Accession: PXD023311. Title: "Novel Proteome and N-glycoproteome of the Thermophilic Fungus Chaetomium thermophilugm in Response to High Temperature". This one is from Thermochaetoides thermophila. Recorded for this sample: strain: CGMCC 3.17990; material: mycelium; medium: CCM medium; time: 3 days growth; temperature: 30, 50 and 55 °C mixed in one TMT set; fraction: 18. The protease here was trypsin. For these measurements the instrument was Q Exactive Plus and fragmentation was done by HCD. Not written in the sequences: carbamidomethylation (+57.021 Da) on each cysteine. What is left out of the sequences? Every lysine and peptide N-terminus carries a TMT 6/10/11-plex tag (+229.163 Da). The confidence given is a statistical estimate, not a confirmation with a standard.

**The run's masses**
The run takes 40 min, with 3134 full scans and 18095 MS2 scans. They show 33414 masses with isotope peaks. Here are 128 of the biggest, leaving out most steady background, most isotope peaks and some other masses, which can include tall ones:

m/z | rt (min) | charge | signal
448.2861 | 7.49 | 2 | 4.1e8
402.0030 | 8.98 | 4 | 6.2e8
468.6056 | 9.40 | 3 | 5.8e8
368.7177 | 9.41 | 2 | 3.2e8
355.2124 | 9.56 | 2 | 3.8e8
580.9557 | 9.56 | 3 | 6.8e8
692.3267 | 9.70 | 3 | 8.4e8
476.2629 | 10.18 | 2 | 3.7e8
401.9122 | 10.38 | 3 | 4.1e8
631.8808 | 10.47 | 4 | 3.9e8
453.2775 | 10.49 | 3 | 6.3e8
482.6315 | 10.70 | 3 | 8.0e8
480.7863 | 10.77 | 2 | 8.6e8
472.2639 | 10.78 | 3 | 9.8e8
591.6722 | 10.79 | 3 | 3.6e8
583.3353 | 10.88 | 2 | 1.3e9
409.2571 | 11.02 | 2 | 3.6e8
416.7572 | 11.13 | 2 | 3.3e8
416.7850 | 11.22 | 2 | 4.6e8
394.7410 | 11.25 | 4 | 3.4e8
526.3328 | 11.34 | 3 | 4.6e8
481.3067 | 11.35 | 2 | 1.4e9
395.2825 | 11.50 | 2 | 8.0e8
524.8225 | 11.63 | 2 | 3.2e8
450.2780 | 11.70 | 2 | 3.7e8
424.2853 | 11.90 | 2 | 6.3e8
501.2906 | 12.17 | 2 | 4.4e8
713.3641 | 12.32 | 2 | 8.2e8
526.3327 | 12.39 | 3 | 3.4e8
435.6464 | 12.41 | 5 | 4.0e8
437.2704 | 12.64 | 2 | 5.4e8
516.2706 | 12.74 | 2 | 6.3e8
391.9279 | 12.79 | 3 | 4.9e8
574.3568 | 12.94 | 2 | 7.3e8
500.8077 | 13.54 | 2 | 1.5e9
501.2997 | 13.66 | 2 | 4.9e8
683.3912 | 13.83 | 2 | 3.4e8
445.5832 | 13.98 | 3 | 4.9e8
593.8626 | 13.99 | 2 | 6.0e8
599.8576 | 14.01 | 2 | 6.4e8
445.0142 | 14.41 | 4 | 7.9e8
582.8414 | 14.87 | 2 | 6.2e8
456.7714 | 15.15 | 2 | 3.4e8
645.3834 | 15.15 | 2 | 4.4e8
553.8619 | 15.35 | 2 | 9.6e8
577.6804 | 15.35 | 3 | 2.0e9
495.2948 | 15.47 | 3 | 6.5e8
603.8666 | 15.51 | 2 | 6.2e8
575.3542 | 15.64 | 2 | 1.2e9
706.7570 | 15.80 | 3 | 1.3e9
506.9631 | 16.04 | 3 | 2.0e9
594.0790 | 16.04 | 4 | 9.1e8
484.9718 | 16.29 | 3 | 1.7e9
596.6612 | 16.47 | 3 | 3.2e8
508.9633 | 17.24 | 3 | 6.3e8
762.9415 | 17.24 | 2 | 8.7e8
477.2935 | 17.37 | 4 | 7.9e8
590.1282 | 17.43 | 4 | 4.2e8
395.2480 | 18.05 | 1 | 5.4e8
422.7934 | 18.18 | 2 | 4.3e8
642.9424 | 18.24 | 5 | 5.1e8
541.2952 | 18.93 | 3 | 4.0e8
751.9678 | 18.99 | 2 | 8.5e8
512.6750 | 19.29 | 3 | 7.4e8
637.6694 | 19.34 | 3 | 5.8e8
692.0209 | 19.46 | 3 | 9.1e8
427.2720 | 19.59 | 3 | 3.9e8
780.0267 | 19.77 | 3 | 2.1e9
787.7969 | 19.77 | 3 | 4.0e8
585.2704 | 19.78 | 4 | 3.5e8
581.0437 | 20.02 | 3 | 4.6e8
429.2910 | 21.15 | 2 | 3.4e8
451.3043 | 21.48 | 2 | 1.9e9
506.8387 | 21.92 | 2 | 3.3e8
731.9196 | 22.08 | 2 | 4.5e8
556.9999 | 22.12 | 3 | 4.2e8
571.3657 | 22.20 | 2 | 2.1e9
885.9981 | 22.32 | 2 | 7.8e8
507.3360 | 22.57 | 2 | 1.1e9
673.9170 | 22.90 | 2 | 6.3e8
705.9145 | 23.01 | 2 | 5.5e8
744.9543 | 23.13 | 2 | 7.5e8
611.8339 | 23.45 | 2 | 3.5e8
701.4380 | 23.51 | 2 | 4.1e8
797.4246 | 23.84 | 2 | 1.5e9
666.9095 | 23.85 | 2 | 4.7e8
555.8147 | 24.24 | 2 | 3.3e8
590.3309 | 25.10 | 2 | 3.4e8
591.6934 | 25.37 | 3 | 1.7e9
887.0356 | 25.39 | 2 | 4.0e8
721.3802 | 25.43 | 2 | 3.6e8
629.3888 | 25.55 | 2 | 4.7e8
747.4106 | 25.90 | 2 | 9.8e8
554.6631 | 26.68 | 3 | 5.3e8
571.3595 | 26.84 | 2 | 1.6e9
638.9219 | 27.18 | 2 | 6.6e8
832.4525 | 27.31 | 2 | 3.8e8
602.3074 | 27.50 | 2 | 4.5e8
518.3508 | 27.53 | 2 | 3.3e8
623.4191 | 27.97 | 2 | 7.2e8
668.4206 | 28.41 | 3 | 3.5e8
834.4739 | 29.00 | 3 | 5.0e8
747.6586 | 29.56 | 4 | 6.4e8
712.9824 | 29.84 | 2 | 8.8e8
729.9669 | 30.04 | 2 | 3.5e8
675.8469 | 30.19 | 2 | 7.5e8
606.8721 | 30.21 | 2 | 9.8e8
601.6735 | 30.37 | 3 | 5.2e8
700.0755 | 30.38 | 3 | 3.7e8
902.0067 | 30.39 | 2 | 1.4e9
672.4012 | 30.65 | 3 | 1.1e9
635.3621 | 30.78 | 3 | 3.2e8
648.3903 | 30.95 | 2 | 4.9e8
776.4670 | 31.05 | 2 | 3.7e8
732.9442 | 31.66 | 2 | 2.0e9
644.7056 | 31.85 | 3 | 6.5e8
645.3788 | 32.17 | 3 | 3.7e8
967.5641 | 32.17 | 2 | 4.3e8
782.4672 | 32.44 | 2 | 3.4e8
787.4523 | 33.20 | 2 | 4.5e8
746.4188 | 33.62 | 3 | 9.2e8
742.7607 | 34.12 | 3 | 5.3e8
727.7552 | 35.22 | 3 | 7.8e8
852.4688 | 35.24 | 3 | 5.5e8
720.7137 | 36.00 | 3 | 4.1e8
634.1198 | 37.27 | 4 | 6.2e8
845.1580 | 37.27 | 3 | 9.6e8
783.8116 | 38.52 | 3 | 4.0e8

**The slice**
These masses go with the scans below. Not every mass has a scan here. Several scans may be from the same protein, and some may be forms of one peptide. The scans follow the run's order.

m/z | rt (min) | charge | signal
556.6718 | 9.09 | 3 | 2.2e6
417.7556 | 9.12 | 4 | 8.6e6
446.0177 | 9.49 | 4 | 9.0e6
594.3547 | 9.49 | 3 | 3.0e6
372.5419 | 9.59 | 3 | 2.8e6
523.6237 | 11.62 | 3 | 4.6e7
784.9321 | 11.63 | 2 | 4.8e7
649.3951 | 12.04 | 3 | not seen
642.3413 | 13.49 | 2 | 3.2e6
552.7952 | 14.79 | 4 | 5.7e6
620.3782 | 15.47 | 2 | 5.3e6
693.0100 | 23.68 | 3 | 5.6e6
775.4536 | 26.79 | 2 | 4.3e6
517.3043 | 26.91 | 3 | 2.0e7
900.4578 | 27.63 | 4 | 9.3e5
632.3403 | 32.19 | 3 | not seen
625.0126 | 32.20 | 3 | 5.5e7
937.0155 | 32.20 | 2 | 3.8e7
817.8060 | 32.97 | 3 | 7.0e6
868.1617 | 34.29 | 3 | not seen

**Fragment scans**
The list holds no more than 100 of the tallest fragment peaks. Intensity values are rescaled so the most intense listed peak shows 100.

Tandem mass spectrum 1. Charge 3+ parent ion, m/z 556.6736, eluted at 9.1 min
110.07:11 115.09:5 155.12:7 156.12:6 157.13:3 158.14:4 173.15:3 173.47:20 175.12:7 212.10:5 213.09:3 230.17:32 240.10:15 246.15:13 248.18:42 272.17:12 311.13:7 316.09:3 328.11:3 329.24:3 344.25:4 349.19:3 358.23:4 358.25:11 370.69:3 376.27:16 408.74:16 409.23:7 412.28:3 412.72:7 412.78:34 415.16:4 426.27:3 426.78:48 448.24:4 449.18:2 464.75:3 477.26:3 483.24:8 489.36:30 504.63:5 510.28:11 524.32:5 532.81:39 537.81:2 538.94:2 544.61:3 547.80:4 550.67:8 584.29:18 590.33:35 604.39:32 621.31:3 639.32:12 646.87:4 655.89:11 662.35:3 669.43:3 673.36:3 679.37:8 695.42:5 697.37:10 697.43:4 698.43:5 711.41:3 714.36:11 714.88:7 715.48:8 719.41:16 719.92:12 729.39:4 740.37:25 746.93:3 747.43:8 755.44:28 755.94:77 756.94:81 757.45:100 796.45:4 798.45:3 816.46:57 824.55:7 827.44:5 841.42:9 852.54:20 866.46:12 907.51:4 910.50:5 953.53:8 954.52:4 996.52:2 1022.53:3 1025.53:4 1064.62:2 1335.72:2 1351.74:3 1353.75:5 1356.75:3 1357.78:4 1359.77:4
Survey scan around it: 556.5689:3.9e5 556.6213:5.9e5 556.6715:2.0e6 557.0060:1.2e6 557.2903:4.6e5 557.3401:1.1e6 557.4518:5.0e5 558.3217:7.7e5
Sequence: QKHPDDLK (99%)
Peak labels:
ion	m/z
imm(H)	110.07
intact tag	230.17
int. PDD	328.11
b1	358.23
b2²⁺	358.25
y1	376.27
y5²⁺	408.74
b3²⁺	426.78
y6²⁺	477.26
y2	489.36
b5²⁺	532.81
p-H2O³⁺	550.67
b6²⁺	590.33
y3	604.39
b7²⁺	646.87
y7²⁺	655.89
b2	715.48
y4	719.41
y5-H2O	798.45
y5	816.46
a3	824.55
b3	852.54
y6	953.53
b5	1064.62

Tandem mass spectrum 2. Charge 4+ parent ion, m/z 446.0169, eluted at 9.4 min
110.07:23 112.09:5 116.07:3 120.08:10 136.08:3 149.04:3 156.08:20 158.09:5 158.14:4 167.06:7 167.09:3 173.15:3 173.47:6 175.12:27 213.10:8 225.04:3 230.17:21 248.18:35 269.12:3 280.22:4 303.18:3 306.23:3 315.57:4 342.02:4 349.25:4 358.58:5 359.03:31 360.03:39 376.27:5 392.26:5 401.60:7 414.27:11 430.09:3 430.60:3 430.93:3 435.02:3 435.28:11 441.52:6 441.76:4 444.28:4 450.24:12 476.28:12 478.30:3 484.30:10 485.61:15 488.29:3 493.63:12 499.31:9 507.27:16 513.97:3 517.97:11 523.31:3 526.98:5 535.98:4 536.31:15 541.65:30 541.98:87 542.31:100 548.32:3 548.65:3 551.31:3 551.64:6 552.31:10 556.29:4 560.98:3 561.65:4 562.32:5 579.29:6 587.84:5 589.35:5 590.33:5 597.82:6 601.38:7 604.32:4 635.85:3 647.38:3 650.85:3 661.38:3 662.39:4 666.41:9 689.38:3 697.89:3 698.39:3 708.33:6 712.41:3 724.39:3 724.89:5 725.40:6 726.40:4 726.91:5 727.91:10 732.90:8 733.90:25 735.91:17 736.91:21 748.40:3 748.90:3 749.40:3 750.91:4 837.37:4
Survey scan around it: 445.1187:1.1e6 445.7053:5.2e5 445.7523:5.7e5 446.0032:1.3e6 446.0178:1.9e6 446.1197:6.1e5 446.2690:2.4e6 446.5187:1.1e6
Sequence: KKEEEFQR (90%)
Peak labels:
ion	m/z
imm(R-NH3)	112.09
imm(F)	120.08
y1-NH3	158.09
y1	175.12
intact tag	230.17
y2	303.18
b2³⁺	315.57
b3³⁺	358.58
b4³⁺	401.60
p-H2O⁴⁺	441.52
p-NH3⁴⁺	441.76
y3	450.24
b6³⁺	493.63
b7³⁺	536.31
y4	579.29
y7²⁺	597.82
b5²⁺	666.41
y5	708.33
y6	837.37

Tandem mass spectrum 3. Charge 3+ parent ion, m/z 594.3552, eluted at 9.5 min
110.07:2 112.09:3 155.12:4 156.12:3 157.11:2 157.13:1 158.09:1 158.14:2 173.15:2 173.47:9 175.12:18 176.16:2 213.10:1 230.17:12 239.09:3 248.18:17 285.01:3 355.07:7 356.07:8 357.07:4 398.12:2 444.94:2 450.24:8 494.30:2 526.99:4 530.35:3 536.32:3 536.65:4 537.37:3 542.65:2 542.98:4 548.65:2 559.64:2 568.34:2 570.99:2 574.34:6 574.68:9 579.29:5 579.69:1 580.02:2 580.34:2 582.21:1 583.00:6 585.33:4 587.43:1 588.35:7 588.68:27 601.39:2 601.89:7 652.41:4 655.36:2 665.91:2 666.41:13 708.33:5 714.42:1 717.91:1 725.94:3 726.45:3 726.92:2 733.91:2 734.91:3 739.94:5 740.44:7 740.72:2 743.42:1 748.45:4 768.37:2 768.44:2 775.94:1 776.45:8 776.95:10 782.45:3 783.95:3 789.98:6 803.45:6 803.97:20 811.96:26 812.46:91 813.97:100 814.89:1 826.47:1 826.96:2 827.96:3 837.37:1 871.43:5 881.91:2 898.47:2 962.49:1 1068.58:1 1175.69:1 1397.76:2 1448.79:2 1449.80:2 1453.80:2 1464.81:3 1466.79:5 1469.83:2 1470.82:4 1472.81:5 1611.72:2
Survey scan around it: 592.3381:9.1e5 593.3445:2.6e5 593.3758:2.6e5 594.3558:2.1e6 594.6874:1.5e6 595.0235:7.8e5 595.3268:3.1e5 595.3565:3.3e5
The same neutral mass as scan 2, at another charge and at about the same time. Recurring here: scan 2's b5²⁺, y1, y3, y4, y5 and y6.
Sequence: KKEEEFQR (99%)
Peak labels:
ion	m/z
imm(R-NH3)	112.09
y1-H2O	157.11
y1-NH3	158.09
y1	175.12
intact tag	230.17
y3	450.24
b3²⁺	537.37
y4	579.29
b1	587.43
p-H2O³⁺	588.35
p-NH3³⁺	588.68
b4²⁺	601.89
b5²⁺	666.41
y5	708.33
b6²⁺	739.94
b6²⁺ isotope	740.44
b7²⁺	803.97
y6	837.37

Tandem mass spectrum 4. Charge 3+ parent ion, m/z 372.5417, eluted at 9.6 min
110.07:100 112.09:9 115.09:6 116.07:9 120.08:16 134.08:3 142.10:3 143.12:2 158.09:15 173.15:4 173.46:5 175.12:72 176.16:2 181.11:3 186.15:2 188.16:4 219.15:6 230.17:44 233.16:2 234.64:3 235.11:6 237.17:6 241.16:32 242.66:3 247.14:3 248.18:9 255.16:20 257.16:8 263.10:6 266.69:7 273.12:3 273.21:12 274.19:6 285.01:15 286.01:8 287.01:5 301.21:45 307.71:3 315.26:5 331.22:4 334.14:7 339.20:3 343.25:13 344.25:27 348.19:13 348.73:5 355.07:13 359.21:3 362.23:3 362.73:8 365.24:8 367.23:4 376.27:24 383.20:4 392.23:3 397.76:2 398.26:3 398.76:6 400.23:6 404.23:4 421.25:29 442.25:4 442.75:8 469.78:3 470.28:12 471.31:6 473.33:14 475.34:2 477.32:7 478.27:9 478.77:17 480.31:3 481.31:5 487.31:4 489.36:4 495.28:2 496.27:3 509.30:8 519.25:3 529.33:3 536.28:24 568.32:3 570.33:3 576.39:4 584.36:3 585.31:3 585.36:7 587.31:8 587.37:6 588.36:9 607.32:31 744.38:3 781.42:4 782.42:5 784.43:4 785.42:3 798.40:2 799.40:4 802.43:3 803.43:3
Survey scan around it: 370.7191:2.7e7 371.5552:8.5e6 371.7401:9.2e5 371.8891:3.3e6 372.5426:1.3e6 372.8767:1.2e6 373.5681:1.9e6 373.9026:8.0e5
Sequence: AAHADFVR (99%)
Peak labels:
ion	m/z
imm(H)	110.07
imm(R-NH3)	112.09
imm(F)	120.08
y1-NH3	158.09
y1	175.12
int. FV-CO	219.15
intact tag	230.17
int. DF-CO	235.11
int. FV	247.14
b3²⁺	255.16
y2-NH3	257.16
int. DF	263.10
a1	273.21
y2	274.19
b1	301.21
int. ADF	334.14
a2	344.25
b5²⁺	348.19
y3-NH3	404.23
y3	421.25
a3	481.31
b3	509.30
y4-NH3	519.25
y4	536.28
y5	607.32
y6	744.38

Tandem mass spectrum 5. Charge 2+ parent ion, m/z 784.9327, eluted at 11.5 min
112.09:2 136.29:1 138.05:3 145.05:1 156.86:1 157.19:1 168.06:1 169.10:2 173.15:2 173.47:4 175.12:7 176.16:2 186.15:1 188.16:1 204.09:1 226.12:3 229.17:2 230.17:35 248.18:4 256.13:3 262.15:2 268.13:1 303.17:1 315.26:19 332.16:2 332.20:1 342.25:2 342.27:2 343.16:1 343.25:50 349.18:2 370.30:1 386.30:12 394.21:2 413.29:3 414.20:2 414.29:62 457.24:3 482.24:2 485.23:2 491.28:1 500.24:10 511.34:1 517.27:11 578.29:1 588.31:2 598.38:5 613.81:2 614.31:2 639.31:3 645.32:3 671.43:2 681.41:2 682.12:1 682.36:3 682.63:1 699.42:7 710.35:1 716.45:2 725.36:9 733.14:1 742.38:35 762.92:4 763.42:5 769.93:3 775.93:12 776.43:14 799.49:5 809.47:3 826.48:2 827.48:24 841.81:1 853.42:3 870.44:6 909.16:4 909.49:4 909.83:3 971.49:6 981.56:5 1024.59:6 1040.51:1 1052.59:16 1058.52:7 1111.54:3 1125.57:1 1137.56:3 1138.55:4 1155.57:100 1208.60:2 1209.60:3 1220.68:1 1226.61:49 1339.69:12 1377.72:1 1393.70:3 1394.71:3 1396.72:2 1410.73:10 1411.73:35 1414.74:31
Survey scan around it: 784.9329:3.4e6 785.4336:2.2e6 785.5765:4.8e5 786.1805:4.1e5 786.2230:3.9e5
Sequence: LAPSTQPGAPASSR (99%)
Peak labels:
ion	m/z
imm(R-NH3)	112.09
int. AP	169.10
y1	175.12
int. QP	226.12
intact tag	230.17
int. APS	256.13
y2	262.15
a1	315.26
y3-NH3	332.16
int. PASS	343.16
b1	343.25
y3	349.18
a2	386.30
int. PGAPA	394.21
int. PSTQ	414.20
b2	414.29
y5-NH3	500.24
b3	511.34
y5	517.27
y12²⁺	578.29
y6	588.31
b4	598.38
y13²⁺	613.81
y13²⁺ isotope	614.31
y7	645.32
a5	671.43
b5-H2O	681.41
b5	699.42
y8-NH3	725.36
y8	742.38
p-H2O²⁺	775.93
p-NH3²⁺	776.43
a6	799.49
b6-H2O	809.47
b6	827.48
y9-NH3	853.42
y9	870.44
y10	971.49
b8	981.56
a9	1024.59
y11-H2O	1040.51
b9	1052.59
y11	1058.52
y12-H2O	1137.56
y12-NH3	1138.55
y12	1155.57
y13-H2O	1208.60
y13-H2O isotope	1209.60
b11	1220.68
y13	1226.61
b13-NH3	1377.72

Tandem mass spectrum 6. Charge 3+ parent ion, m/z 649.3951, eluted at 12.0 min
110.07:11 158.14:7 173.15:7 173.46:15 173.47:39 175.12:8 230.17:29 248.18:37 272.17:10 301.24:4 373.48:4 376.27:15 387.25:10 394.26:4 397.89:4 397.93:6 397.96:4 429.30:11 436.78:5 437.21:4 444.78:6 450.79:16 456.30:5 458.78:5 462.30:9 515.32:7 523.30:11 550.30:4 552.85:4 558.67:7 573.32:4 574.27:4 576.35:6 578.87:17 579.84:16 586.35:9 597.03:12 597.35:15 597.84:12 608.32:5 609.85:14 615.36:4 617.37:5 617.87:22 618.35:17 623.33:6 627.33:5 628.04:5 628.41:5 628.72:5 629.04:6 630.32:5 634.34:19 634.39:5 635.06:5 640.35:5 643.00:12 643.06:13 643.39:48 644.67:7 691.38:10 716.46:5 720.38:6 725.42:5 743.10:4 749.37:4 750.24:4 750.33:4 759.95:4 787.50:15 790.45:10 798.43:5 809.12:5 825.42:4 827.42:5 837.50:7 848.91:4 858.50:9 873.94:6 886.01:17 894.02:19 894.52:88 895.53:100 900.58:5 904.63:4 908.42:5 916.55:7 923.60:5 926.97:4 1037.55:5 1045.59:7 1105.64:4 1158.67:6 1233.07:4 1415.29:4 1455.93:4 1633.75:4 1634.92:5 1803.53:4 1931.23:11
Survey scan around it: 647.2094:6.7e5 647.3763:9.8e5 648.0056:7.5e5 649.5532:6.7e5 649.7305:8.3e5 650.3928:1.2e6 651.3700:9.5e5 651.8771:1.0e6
Sequence: KAEEELASKPR via the M+1 peak (98%)
Peak labels:
ion	m/z
y1	175.12
intact tag	230.17
y2	272.17
b3²⁺	394.26
y6²⁺	450.79
b4²⁺	458.78
y7²⁺	515.32
b5²⁺	523.30
b6²⁺	579.84
b7²⁺	615.36
p-H2O³⁺	643.06
p-NH3³⁺	643.39
y4	716.46
b3	787.50
b9²⁺	837.50
y6	900.58
b4	916.55
b5	1045.59
b6	1158.67

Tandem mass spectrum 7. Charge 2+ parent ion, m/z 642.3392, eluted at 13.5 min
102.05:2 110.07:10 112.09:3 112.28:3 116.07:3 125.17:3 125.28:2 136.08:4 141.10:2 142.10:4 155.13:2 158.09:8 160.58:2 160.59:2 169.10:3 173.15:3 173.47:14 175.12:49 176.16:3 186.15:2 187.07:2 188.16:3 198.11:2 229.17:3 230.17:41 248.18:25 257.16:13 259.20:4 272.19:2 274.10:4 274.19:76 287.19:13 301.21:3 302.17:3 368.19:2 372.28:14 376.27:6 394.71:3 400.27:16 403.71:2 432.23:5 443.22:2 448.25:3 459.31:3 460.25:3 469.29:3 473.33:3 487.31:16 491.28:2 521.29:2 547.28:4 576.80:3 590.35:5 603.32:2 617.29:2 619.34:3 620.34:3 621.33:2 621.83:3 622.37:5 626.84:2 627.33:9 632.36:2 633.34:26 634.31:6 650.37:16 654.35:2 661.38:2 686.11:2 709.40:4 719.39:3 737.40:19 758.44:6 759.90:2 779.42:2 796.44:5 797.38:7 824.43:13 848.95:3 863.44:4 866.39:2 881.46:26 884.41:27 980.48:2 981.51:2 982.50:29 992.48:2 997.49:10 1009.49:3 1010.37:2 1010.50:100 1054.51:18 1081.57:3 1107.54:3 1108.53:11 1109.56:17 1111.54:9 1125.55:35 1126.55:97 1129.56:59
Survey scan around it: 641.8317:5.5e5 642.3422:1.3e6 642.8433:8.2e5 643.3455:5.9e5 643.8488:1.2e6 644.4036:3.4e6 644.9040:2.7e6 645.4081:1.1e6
Sequence: GISYSSGEVR (99%)
Peak labels:
ion	m/z
imm(E)	102.05
imm(R-NH3)	112.09
imm(Y)	136.08
y1-NH3	158.09
y1	175.12
int. GE	187.07
intact tag	230.17
y2-NH3	257.16
a1	259.20
int. SGE	274.10
y2	274.19
b1	287.19
a2	372.28
b2	400.27
y4-NH3	443.22
a3	459.31
y4	460.25
b3-H2O	469.29
b3	487.31
y5	547.28
y6-NH3	617.29
a4	622.37
b4-H2O	632.36
p-H2O²⁺	633.34
y6	634.31
b4	650.37
a5	709.40
b5-H2O	719.39
b5	737.40
a6	796.44
y7	797.38
b6	824.43
b7-H2O	863.44
y8-H2O	866.39
b7	881.46
y8	884.41
a8	982.50
b8-H2O	992.48
y9	997.49
b8	1010.50
a9	1081.57
b9	1109.56

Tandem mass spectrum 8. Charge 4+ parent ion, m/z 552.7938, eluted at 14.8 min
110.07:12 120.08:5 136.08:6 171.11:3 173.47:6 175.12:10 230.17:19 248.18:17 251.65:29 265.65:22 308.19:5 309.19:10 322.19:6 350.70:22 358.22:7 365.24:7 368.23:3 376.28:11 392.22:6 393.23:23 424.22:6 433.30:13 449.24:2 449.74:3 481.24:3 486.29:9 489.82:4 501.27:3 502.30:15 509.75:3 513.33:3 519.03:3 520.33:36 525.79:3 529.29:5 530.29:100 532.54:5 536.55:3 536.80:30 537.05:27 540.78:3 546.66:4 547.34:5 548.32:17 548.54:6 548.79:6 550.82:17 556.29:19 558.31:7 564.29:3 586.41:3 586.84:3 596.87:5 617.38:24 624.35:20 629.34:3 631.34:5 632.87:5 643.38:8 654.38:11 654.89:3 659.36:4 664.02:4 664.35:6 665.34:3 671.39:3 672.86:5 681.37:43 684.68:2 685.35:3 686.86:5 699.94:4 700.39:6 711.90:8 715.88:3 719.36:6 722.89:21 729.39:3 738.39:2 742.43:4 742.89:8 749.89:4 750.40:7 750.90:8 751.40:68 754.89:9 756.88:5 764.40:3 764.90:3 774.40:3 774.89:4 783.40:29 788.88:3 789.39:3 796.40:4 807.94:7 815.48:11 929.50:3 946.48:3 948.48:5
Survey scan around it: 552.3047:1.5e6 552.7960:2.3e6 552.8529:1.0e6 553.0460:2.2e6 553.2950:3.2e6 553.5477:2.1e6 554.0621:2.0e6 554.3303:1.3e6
Sequence: YHLGM[+15.9949]NFERPTPSGK (99%)
Peak labels:
ion	m/z
imm(H)	110.07
imm(F)	120.08
imm(Y)	136.08
int. LG	171.11
intact tag	230.17
b2²⁺	265.65
y4²⁺	309.19
b3²⁺	322.19
b4²⁺	350.70
a1	365.24
y1	376.28
b1	393.23
b5²⁺	424.22
y2	433.30
b6²⁺	481.24
y7²⁺	486.29
a2	502.30
y3	520.33
b2	530.29
p-CH4SO⁴⁺	536.80
p-CH4SO⁴⁺ isotope	537.05
p-NH3⁴⁺	548.54
p-NH3⁴⁺ isotope	548.79
y8²⁺	550.82
y4	617.38
y9²⁺	624.35
b3	643.38
y10-NH3²⁺	672.86
y10²⁺	681.37
y11-CH4SO²⁺	722.89
y12-CH4SO²⁺	751.40
y11²⁺	754.89
y12-H2O²⁺	774.40
y12-NH3²⁺	774.89
y12²⁺	783.40
b11²⁺	796.40
y6	815.48

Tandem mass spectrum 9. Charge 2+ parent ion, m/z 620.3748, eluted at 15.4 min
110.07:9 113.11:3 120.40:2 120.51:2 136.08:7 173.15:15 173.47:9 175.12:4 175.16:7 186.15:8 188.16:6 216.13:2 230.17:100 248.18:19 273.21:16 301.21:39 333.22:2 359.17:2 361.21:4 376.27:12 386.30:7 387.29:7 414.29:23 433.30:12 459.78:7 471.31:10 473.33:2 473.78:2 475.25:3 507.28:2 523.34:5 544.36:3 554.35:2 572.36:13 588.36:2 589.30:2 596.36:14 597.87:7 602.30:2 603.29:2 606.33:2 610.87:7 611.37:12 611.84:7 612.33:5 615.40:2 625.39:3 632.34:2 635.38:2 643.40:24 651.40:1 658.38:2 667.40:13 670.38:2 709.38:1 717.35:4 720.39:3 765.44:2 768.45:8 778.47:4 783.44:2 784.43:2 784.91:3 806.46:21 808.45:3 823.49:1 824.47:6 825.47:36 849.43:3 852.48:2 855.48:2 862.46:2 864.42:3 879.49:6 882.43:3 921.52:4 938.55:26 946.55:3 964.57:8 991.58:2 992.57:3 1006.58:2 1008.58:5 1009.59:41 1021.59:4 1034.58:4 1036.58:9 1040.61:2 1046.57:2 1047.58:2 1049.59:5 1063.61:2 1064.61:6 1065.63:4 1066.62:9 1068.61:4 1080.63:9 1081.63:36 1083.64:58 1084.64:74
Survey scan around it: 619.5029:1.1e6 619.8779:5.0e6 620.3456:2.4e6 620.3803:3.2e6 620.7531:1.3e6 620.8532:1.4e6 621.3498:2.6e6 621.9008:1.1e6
Sequence: none found

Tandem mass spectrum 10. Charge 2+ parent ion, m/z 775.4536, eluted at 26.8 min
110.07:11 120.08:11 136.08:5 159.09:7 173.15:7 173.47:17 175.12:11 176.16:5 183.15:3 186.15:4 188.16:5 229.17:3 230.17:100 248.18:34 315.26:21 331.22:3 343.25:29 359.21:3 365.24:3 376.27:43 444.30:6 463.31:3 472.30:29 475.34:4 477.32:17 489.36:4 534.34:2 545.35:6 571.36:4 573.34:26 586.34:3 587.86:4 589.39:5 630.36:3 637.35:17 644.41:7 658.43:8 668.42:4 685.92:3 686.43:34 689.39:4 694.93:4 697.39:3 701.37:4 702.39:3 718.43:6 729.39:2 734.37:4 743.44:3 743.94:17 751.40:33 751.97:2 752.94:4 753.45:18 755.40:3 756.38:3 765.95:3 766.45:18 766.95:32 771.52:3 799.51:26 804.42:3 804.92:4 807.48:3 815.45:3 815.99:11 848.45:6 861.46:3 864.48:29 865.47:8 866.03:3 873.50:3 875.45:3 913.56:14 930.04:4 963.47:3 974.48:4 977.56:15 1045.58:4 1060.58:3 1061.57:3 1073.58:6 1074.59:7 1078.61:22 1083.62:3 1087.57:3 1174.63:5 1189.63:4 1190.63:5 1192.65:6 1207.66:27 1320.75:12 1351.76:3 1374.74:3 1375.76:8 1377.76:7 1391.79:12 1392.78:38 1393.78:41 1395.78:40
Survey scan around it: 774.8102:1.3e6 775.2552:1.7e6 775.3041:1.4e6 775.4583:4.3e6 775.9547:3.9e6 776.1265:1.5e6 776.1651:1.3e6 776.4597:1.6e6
Sequence: IETLLNCTK (99%)
Peak labels:
ion	m/z
intact tag	230.17
a1	315.26
b1	343.25
y1	376.27
a2	444.30
b2	472.30
y2	477.32
a3	545.35
b3	573.34
y3	637.35
a4	658.43
b4-H2O	668.42
b4	686.43
y4-NH3	734.37
y4	751.40
p-H2O²⁺	766.45
p-NH3²⁺	766.95
a5	771.52
b5	799.51
y5	864.48
b6	913.56
y6	977.56
a7	1045.58
b7	1073.58
b7 isotope	1074.59
y7	1078.61
b8	1174.63
y8-H2O	1189.63
y8-NH3	1190.63
y8	1207.66

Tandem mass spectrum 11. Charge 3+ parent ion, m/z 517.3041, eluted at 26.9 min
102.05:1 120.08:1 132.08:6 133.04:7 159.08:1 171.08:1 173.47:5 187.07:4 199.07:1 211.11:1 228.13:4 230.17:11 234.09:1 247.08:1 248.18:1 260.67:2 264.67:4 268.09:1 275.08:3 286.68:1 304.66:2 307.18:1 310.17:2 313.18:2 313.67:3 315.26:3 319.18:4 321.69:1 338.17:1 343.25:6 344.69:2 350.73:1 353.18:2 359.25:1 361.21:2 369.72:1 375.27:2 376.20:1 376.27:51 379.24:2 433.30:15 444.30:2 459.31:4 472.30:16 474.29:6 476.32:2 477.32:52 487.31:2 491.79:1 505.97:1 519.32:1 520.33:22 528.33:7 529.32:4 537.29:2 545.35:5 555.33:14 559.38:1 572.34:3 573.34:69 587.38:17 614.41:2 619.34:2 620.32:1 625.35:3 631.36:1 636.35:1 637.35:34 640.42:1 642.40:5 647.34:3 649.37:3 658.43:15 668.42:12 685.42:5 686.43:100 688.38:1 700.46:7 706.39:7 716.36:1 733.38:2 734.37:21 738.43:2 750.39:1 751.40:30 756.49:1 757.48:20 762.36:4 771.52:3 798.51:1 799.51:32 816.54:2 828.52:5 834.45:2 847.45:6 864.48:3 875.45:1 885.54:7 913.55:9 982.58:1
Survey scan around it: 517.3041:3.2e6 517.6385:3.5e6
The same neutral mass as scan 10, in a different charge state and at about the same time. The peaks in common include scan 10's b4, b5, b6, y1, y2, y3, y4 and y5.
Sequence: IETLLNCTK (99%)
Peak labels:
ion	m/z
imm(E)	102.05
imm(C(cam))	133.04
int. LN	228.13
intact tag	230.17
int. NC-CO	247.08
int. NC	275.08
y3-H2O²⁺	310.17
a1	315.26
y3²⁺	319.18
b1	343.25
y1-NH3	359.25
y4²⁺	376.20
y1	376.27
a2	444.30
y2-H2O	459.31
b2	472.30
y2	477.32
a3	545.35
b3-H2O	555.33
b3	573.34
y3-H2O	619.34
y3-NH3	620.32
y3	637.35
a4	658.43
b4-H2O	668.42
b4	686.43
y4-NH3	734.37
y4	751.40
a5	771.52
b5	799.51
y5-NH3	847.45
y5	864.48
b6	913.55

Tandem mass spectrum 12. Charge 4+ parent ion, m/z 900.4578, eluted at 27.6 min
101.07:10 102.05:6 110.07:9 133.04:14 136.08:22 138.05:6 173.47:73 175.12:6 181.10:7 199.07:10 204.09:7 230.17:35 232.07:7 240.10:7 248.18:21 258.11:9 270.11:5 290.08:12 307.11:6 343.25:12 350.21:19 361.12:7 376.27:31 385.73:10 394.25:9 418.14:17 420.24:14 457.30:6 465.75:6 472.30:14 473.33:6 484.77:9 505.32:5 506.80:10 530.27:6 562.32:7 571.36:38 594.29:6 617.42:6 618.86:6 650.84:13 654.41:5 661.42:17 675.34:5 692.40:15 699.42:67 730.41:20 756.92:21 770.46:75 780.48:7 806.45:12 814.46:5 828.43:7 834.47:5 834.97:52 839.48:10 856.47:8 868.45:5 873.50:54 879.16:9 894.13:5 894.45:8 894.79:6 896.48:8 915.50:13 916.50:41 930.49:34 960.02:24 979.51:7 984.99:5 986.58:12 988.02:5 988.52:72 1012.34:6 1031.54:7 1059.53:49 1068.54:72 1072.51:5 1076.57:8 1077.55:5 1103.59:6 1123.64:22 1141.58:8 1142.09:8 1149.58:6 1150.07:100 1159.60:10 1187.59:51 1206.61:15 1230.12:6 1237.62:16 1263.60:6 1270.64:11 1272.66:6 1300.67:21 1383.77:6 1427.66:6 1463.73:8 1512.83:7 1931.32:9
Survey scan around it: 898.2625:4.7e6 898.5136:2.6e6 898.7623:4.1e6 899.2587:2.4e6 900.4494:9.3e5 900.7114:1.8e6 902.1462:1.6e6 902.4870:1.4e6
Sequence: EIVQACEQIYCGSYGVEFIHIPDREK (98%)
Peak labels:
ion	m/z
imm(Q)	101.07
imm(E)	102.05
imm(H)	110.07
imm(C(cam))	133.04
imm(Y)	136.08
intact tag	230.17
int. AC	232.07
int. EQ-H2O	240.10
int. EQ	258.11
int. CE	290.08
int. ACE	361.12
y1	376.27
int. CEQ	418.14
b2	472.30
y2	505.32
y7²⁺	562.32
b3	571.36
y8²⁺	618.86
y3	661.42
y9²⁺	692.40
b4	699.42
y10²⁺	756.92
b5	770.46
y11²⁺	806.45
y12²⁺	834.97
y5-NH3	856.47
y5	873.50
y13²⁺	916.50
b6	930.49
y14²⁺	960.02
y15-H2O²⁺	979.51
y6	986.58
y15²⁺	988.52
a7	1031.54
b7	1059.53
y16²⁺	1068.54
y7	1123.64
y17²⁺	1150.07
a8	1159.60
b8	1187.59
y18²⁺	1206.61
y19²⁺	1270.64
b9	1300.67
b10	1463.73
y10	1512.83

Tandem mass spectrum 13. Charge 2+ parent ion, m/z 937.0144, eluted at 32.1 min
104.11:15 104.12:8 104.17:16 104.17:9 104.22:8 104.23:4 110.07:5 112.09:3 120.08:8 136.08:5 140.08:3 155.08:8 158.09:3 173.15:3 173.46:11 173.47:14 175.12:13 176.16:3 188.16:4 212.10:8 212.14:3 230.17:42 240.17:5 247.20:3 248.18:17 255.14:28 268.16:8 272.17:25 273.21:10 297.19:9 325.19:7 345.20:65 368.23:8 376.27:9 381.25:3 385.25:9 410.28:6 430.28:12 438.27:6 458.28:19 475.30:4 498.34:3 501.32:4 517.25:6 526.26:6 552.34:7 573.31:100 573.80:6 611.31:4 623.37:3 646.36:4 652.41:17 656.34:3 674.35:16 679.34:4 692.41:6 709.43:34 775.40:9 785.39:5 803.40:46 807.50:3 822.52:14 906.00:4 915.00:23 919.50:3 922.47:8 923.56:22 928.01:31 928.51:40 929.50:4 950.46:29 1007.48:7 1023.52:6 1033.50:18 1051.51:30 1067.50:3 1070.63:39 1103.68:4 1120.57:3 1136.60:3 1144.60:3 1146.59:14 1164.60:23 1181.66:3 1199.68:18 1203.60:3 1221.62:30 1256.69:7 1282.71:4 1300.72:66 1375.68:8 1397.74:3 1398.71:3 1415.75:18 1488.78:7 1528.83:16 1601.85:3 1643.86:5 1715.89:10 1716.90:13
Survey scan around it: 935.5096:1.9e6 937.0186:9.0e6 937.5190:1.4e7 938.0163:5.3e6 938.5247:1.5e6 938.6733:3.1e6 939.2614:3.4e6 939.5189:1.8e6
Sequence: DLDTEFTLGPGILPR (99%)
Peak labels:
ion	m/z
imm(R-NH3)	112.09
imm(F)	120.08
int. GP	155.08
y1-NH3	158.09
y1	175.12
int. GPG	212.10
intact tag	230.17
y2-NH3	255.14
int. LGP	268.16
y2	272.17
int. LGPG	325.19
b1	345.20
y3-NH3	368.23
int. PGIL	381.25
y3	385.25
a2	430.28
b2	458.28
y4	498.34
b3	573.31
a4	646.36
y6	652.41
b4-H2O	656.34
b4	674.35
y7-NH3	692.41
y7	709.43
a5	775.40
b5-H2O	785.39
b5	803.40
y8	822.52
a6	922.47
y9	923.56
p-H2O²⁺	928.01
p-H2O²⁺ isotope	928.51
b6	950.46
a7	1023.52
b7-H2O	1033.50
b7	1051.51
y10	1070.63
a8	1136.60
b8-H2O	1146.59
b8	1164.60
y11-H2O	1181.66
y11	1199.68
b9-H2O	1203.60
b9	1221.62
y12-H2O	1282.71
y12	1300.72
b11	1375.68
y13-H2O	1397.74
y13	1415.75
b12	1488.78
y14	1528.83
b13	1601.85

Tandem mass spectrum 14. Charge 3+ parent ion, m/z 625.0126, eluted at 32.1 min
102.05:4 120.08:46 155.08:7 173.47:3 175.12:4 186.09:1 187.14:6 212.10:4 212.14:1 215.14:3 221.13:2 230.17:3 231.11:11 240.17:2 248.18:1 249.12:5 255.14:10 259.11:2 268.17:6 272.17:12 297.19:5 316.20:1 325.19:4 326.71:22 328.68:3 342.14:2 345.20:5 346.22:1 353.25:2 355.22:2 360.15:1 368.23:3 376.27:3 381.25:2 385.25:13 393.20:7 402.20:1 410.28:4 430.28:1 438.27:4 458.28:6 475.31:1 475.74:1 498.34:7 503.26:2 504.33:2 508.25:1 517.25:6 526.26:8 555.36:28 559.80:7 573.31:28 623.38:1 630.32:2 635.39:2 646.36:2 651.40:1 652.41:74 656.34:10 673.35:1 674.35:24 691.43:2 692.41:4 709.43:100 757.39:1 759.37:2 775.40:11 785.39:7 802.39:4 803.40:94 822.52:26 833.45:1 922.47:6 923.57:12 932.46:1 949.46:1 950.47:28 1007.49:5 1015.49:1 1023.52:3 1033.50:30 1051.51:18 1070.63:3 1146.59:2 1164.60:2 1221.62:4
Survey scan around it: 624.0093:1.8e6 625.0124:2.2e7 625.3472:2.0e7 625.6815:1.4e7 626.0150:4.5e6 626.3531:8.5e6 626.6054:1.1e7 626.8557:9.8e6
The same neutral mass as scan 13, at another charge and at about the same time. Recurring here: that scan's y2, y3, y4, y6, y7, y8, y9 and y10.
Sequence: DLDTEFTLGPGILPR (99%)
Peak labels:
ion	m/z
imm(E)	102.05
imm(F)	120.08
int. GP	155.08
y1	175.12
int. TL-CO	187.14
int. GPG	212.10
int. TL	215.14
int. FT-CO	221.13
intact tag	230.17
int. FT-H2O	231.11
int. FT	249.12
y2-NH3	255.14
int. LGP	268.17
y2	272.17
int. LGPG	325.19
y6²⁺	326.71
b1	345.20
y7²⁺	355.22
y3-NH3	368.23
int. PGIL	381.25
y3	385.25
a2	430.28
b2	458.28
y4	498.34
y5	555.36
b3	573.31
y6-NH3	635.39
a4	646.36
y6	652.41
b4-H2O	656.34
b4	674.35
y7-NH3	692.41
y7	709.43
a5	775.40
b5-H2O	785.39
b5	803.40
y8	822.52
a6	922.47
y9	923.57
b6-H2O	932.46
b6	950.47
a7	1023.52
b7-H2O	1033.50
b7	1051.51
y10	1070.63
b8-H2O	1146.59
b8	1164.60
b9	1221.62

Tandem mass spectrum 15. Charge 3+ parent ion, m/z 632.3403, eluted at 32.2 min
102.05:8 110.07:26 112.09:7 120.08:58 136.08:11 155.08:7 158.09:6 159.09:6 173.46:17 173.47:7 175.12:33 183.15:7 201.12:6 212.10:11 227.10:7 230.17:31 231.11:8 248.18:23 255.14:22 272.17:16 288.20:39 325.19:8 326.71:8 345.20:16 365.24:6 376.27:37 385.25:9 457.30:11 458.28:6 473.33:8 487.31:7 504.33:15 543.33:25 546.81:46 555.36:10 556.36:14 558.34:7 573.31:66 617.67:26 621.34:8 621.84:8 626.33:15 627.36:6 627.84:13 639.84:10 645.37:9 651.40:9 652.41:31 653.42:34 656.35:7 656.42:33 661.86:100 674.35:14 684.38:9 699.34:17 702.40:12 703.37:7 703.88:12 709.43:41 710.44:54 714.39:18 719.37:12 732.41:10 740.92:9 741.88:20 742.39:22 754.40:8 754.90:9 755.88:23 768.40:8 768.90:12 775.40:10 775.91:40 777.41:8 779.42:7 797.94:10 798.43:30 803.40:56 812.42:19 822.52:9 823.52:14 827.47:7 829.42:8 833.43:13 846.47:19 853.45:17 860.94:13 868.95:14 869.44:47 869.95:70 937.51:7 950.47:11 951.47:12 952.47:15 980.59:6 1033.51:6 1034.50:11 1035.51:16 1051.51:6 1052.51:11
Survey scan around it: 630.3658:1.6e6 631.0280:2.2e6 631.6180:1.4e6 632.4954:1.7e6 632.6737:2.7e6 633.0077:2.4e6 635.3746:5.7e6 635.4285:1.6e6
Sequence: unknown

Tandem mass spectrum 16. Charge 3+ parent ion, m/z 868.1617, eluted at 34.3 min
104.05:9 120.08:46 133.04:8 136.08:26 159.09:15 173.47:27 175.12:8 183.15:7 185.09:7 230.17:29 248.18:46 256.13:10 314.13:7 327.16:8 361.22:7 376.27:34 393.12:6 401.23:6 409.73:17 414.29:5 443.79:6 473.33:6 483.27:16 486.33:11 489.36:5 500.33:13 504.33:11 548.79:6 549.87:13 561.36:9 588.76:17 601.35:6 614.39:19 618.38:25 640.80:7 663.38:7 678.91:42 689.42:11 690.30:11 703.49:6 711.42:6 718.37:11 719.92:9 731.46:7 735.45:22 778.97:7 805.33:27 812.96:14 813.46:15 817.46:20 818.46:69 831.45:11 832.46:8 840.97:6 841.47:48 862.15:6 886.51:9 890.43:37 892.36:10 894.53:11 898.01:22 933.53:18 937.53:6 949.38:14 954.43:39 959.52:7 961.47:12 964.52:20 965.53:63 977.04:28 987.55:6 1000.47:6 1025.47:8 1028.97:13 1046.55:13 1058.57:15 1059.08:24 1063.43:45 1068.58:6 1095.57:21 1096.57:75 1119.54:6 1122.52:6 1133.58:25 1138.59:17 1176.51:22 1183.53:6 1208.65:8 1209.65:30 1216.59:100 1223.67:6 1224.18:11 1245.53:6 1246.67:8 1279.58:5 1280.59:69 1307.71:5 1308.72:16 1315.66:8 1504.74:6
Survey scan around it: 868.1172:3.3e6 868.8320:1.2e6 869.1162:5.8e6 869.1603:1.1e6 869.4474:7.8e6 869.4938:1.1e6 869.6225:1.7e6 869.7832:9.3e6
Sequence: KLEGIVEELSSQIEVESVR (90%)
Peak labels:
ion	m/z
y1	175.12
intact tag	230.17
y3	361.22
b4²⁺	443.79
b5²⁺	500.33
b6²⁺	549.87
b7²⁺	614.39
b8²⁺	678.91
y6	718.37
b9²⁺	735.45
b10²⁺	778.97
p-H2O³⁺	862.15
b12²⁺	886.51
y8	959.52
y9	1046.55
y10	1133.58
y11	1246.67
y13	1504.74

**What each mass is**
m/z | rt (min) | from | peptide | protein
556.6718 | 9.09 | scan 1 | QKHPDDLK | Endodeoxyribonuclease-like protein (G0RYK9)
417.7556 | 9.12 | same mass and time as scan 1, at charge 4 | QKHPDDLK | Endodeoxyribonuclease-like protein (G0RYK9)
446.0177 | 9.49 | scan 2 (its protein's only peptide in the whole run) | KKEEEFQR | RNA helicase (G0SBQ7) (rests on one peptide)
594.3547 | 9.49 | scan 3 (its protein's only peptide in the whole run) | KKEEEFQR | RNA helicase (G0SBQ7) (rests on one peptide)
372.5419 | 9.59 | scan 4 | AAHADFVR | Endodeoxyribonuclease-like protein (G0RYK9)
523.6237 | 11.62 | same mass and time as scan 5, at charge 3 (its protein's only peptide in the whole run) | LAPSTQPGAPASSR | Peptidyl-tRNA hydrolase-like protein (G0S241) (rests on one peptide)
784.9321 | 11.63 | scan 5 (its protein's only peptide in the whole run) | LAPSTQPGAPASSR | Peptidyl-tRNA hydrolase-like protein (G0S241) (rests on one peptide)
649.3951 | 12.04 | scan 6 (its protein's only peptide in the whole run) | KAEEELASKPR via the M+1 peak | RNA helicase (G0SBQ7) (rests on one peptide)
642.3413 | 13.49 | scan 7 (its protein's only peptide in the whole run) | GISYSSGEVR | Phospholipid metabolism enzyme regulator (G0SEH8) (rests on one peptide)
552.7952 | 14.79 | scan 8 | YHLGM[+15.9949]NFERPTPSGK | 2-oxoglutarate dehydrogenase, mitochondrial (G0RZ09)
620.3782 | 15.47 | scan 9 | no label | -
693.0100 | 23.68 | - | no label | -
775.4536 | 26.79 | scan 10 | IETLLNCTK | 2-oxoglutarate dehydrogenase, mitochondrial (G0RZ09)
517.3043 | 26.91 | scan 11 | IETLLNCTK | 2-oxoglutarate dehydrogenase, mitochondrial (G0RZ09)
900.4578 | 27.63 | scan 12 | EIVQACEQIYCGSYGVEFIHIPDREK | 2-oxoglutarate dehydrogenase, mitochondrial (G0RZ09)
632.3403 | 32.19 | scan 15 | no label | -
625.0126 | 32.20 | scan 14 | DLDTEFTLGPGILPR | 2-oxoglutarate dehydrogenase, mitochondrial (G0RZ09)
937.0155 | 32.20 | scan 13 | DLDTEFTLGPGILPR | 2-oxoglutarate dehydrogenase, mitochondrial (G0RZ09)
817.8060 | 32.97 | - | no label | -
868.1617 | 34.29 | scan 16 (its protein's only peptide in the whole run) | KLEGIVEELSSQIEVESVR | Xylanolytic transcriptional activator regulatory domain-containing protein (G0SI12) (rests on one peptide)

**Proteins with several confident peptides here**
- Scans 1 and 4: 2 peptides of Endodeoxyribonuclease-like protein (CTHT_0007060, G0RYK9, Chaetomium thermophilum). These scans cover residues 48-55 and 220-227 of its 412 residues.
- Scans 2, 3 and 6: 2 peptides of RNA helicase (CTHT_0054430, G0SBQ7, Chaetomium thermophilum). These scans cover residues 22-32 and 63-70 of its 709 residues.
- Scans 8, 10, 11, 12, 13 and 14: 4 peptides of 2-oxoglutarate dehydrogenase, mitochondrial (CTHT_0001270, G0RZ09, Chaetomium thermophilum). These scans cover residues 192-206, 219-244, 363-377 and 986-994 of its 1042 residues.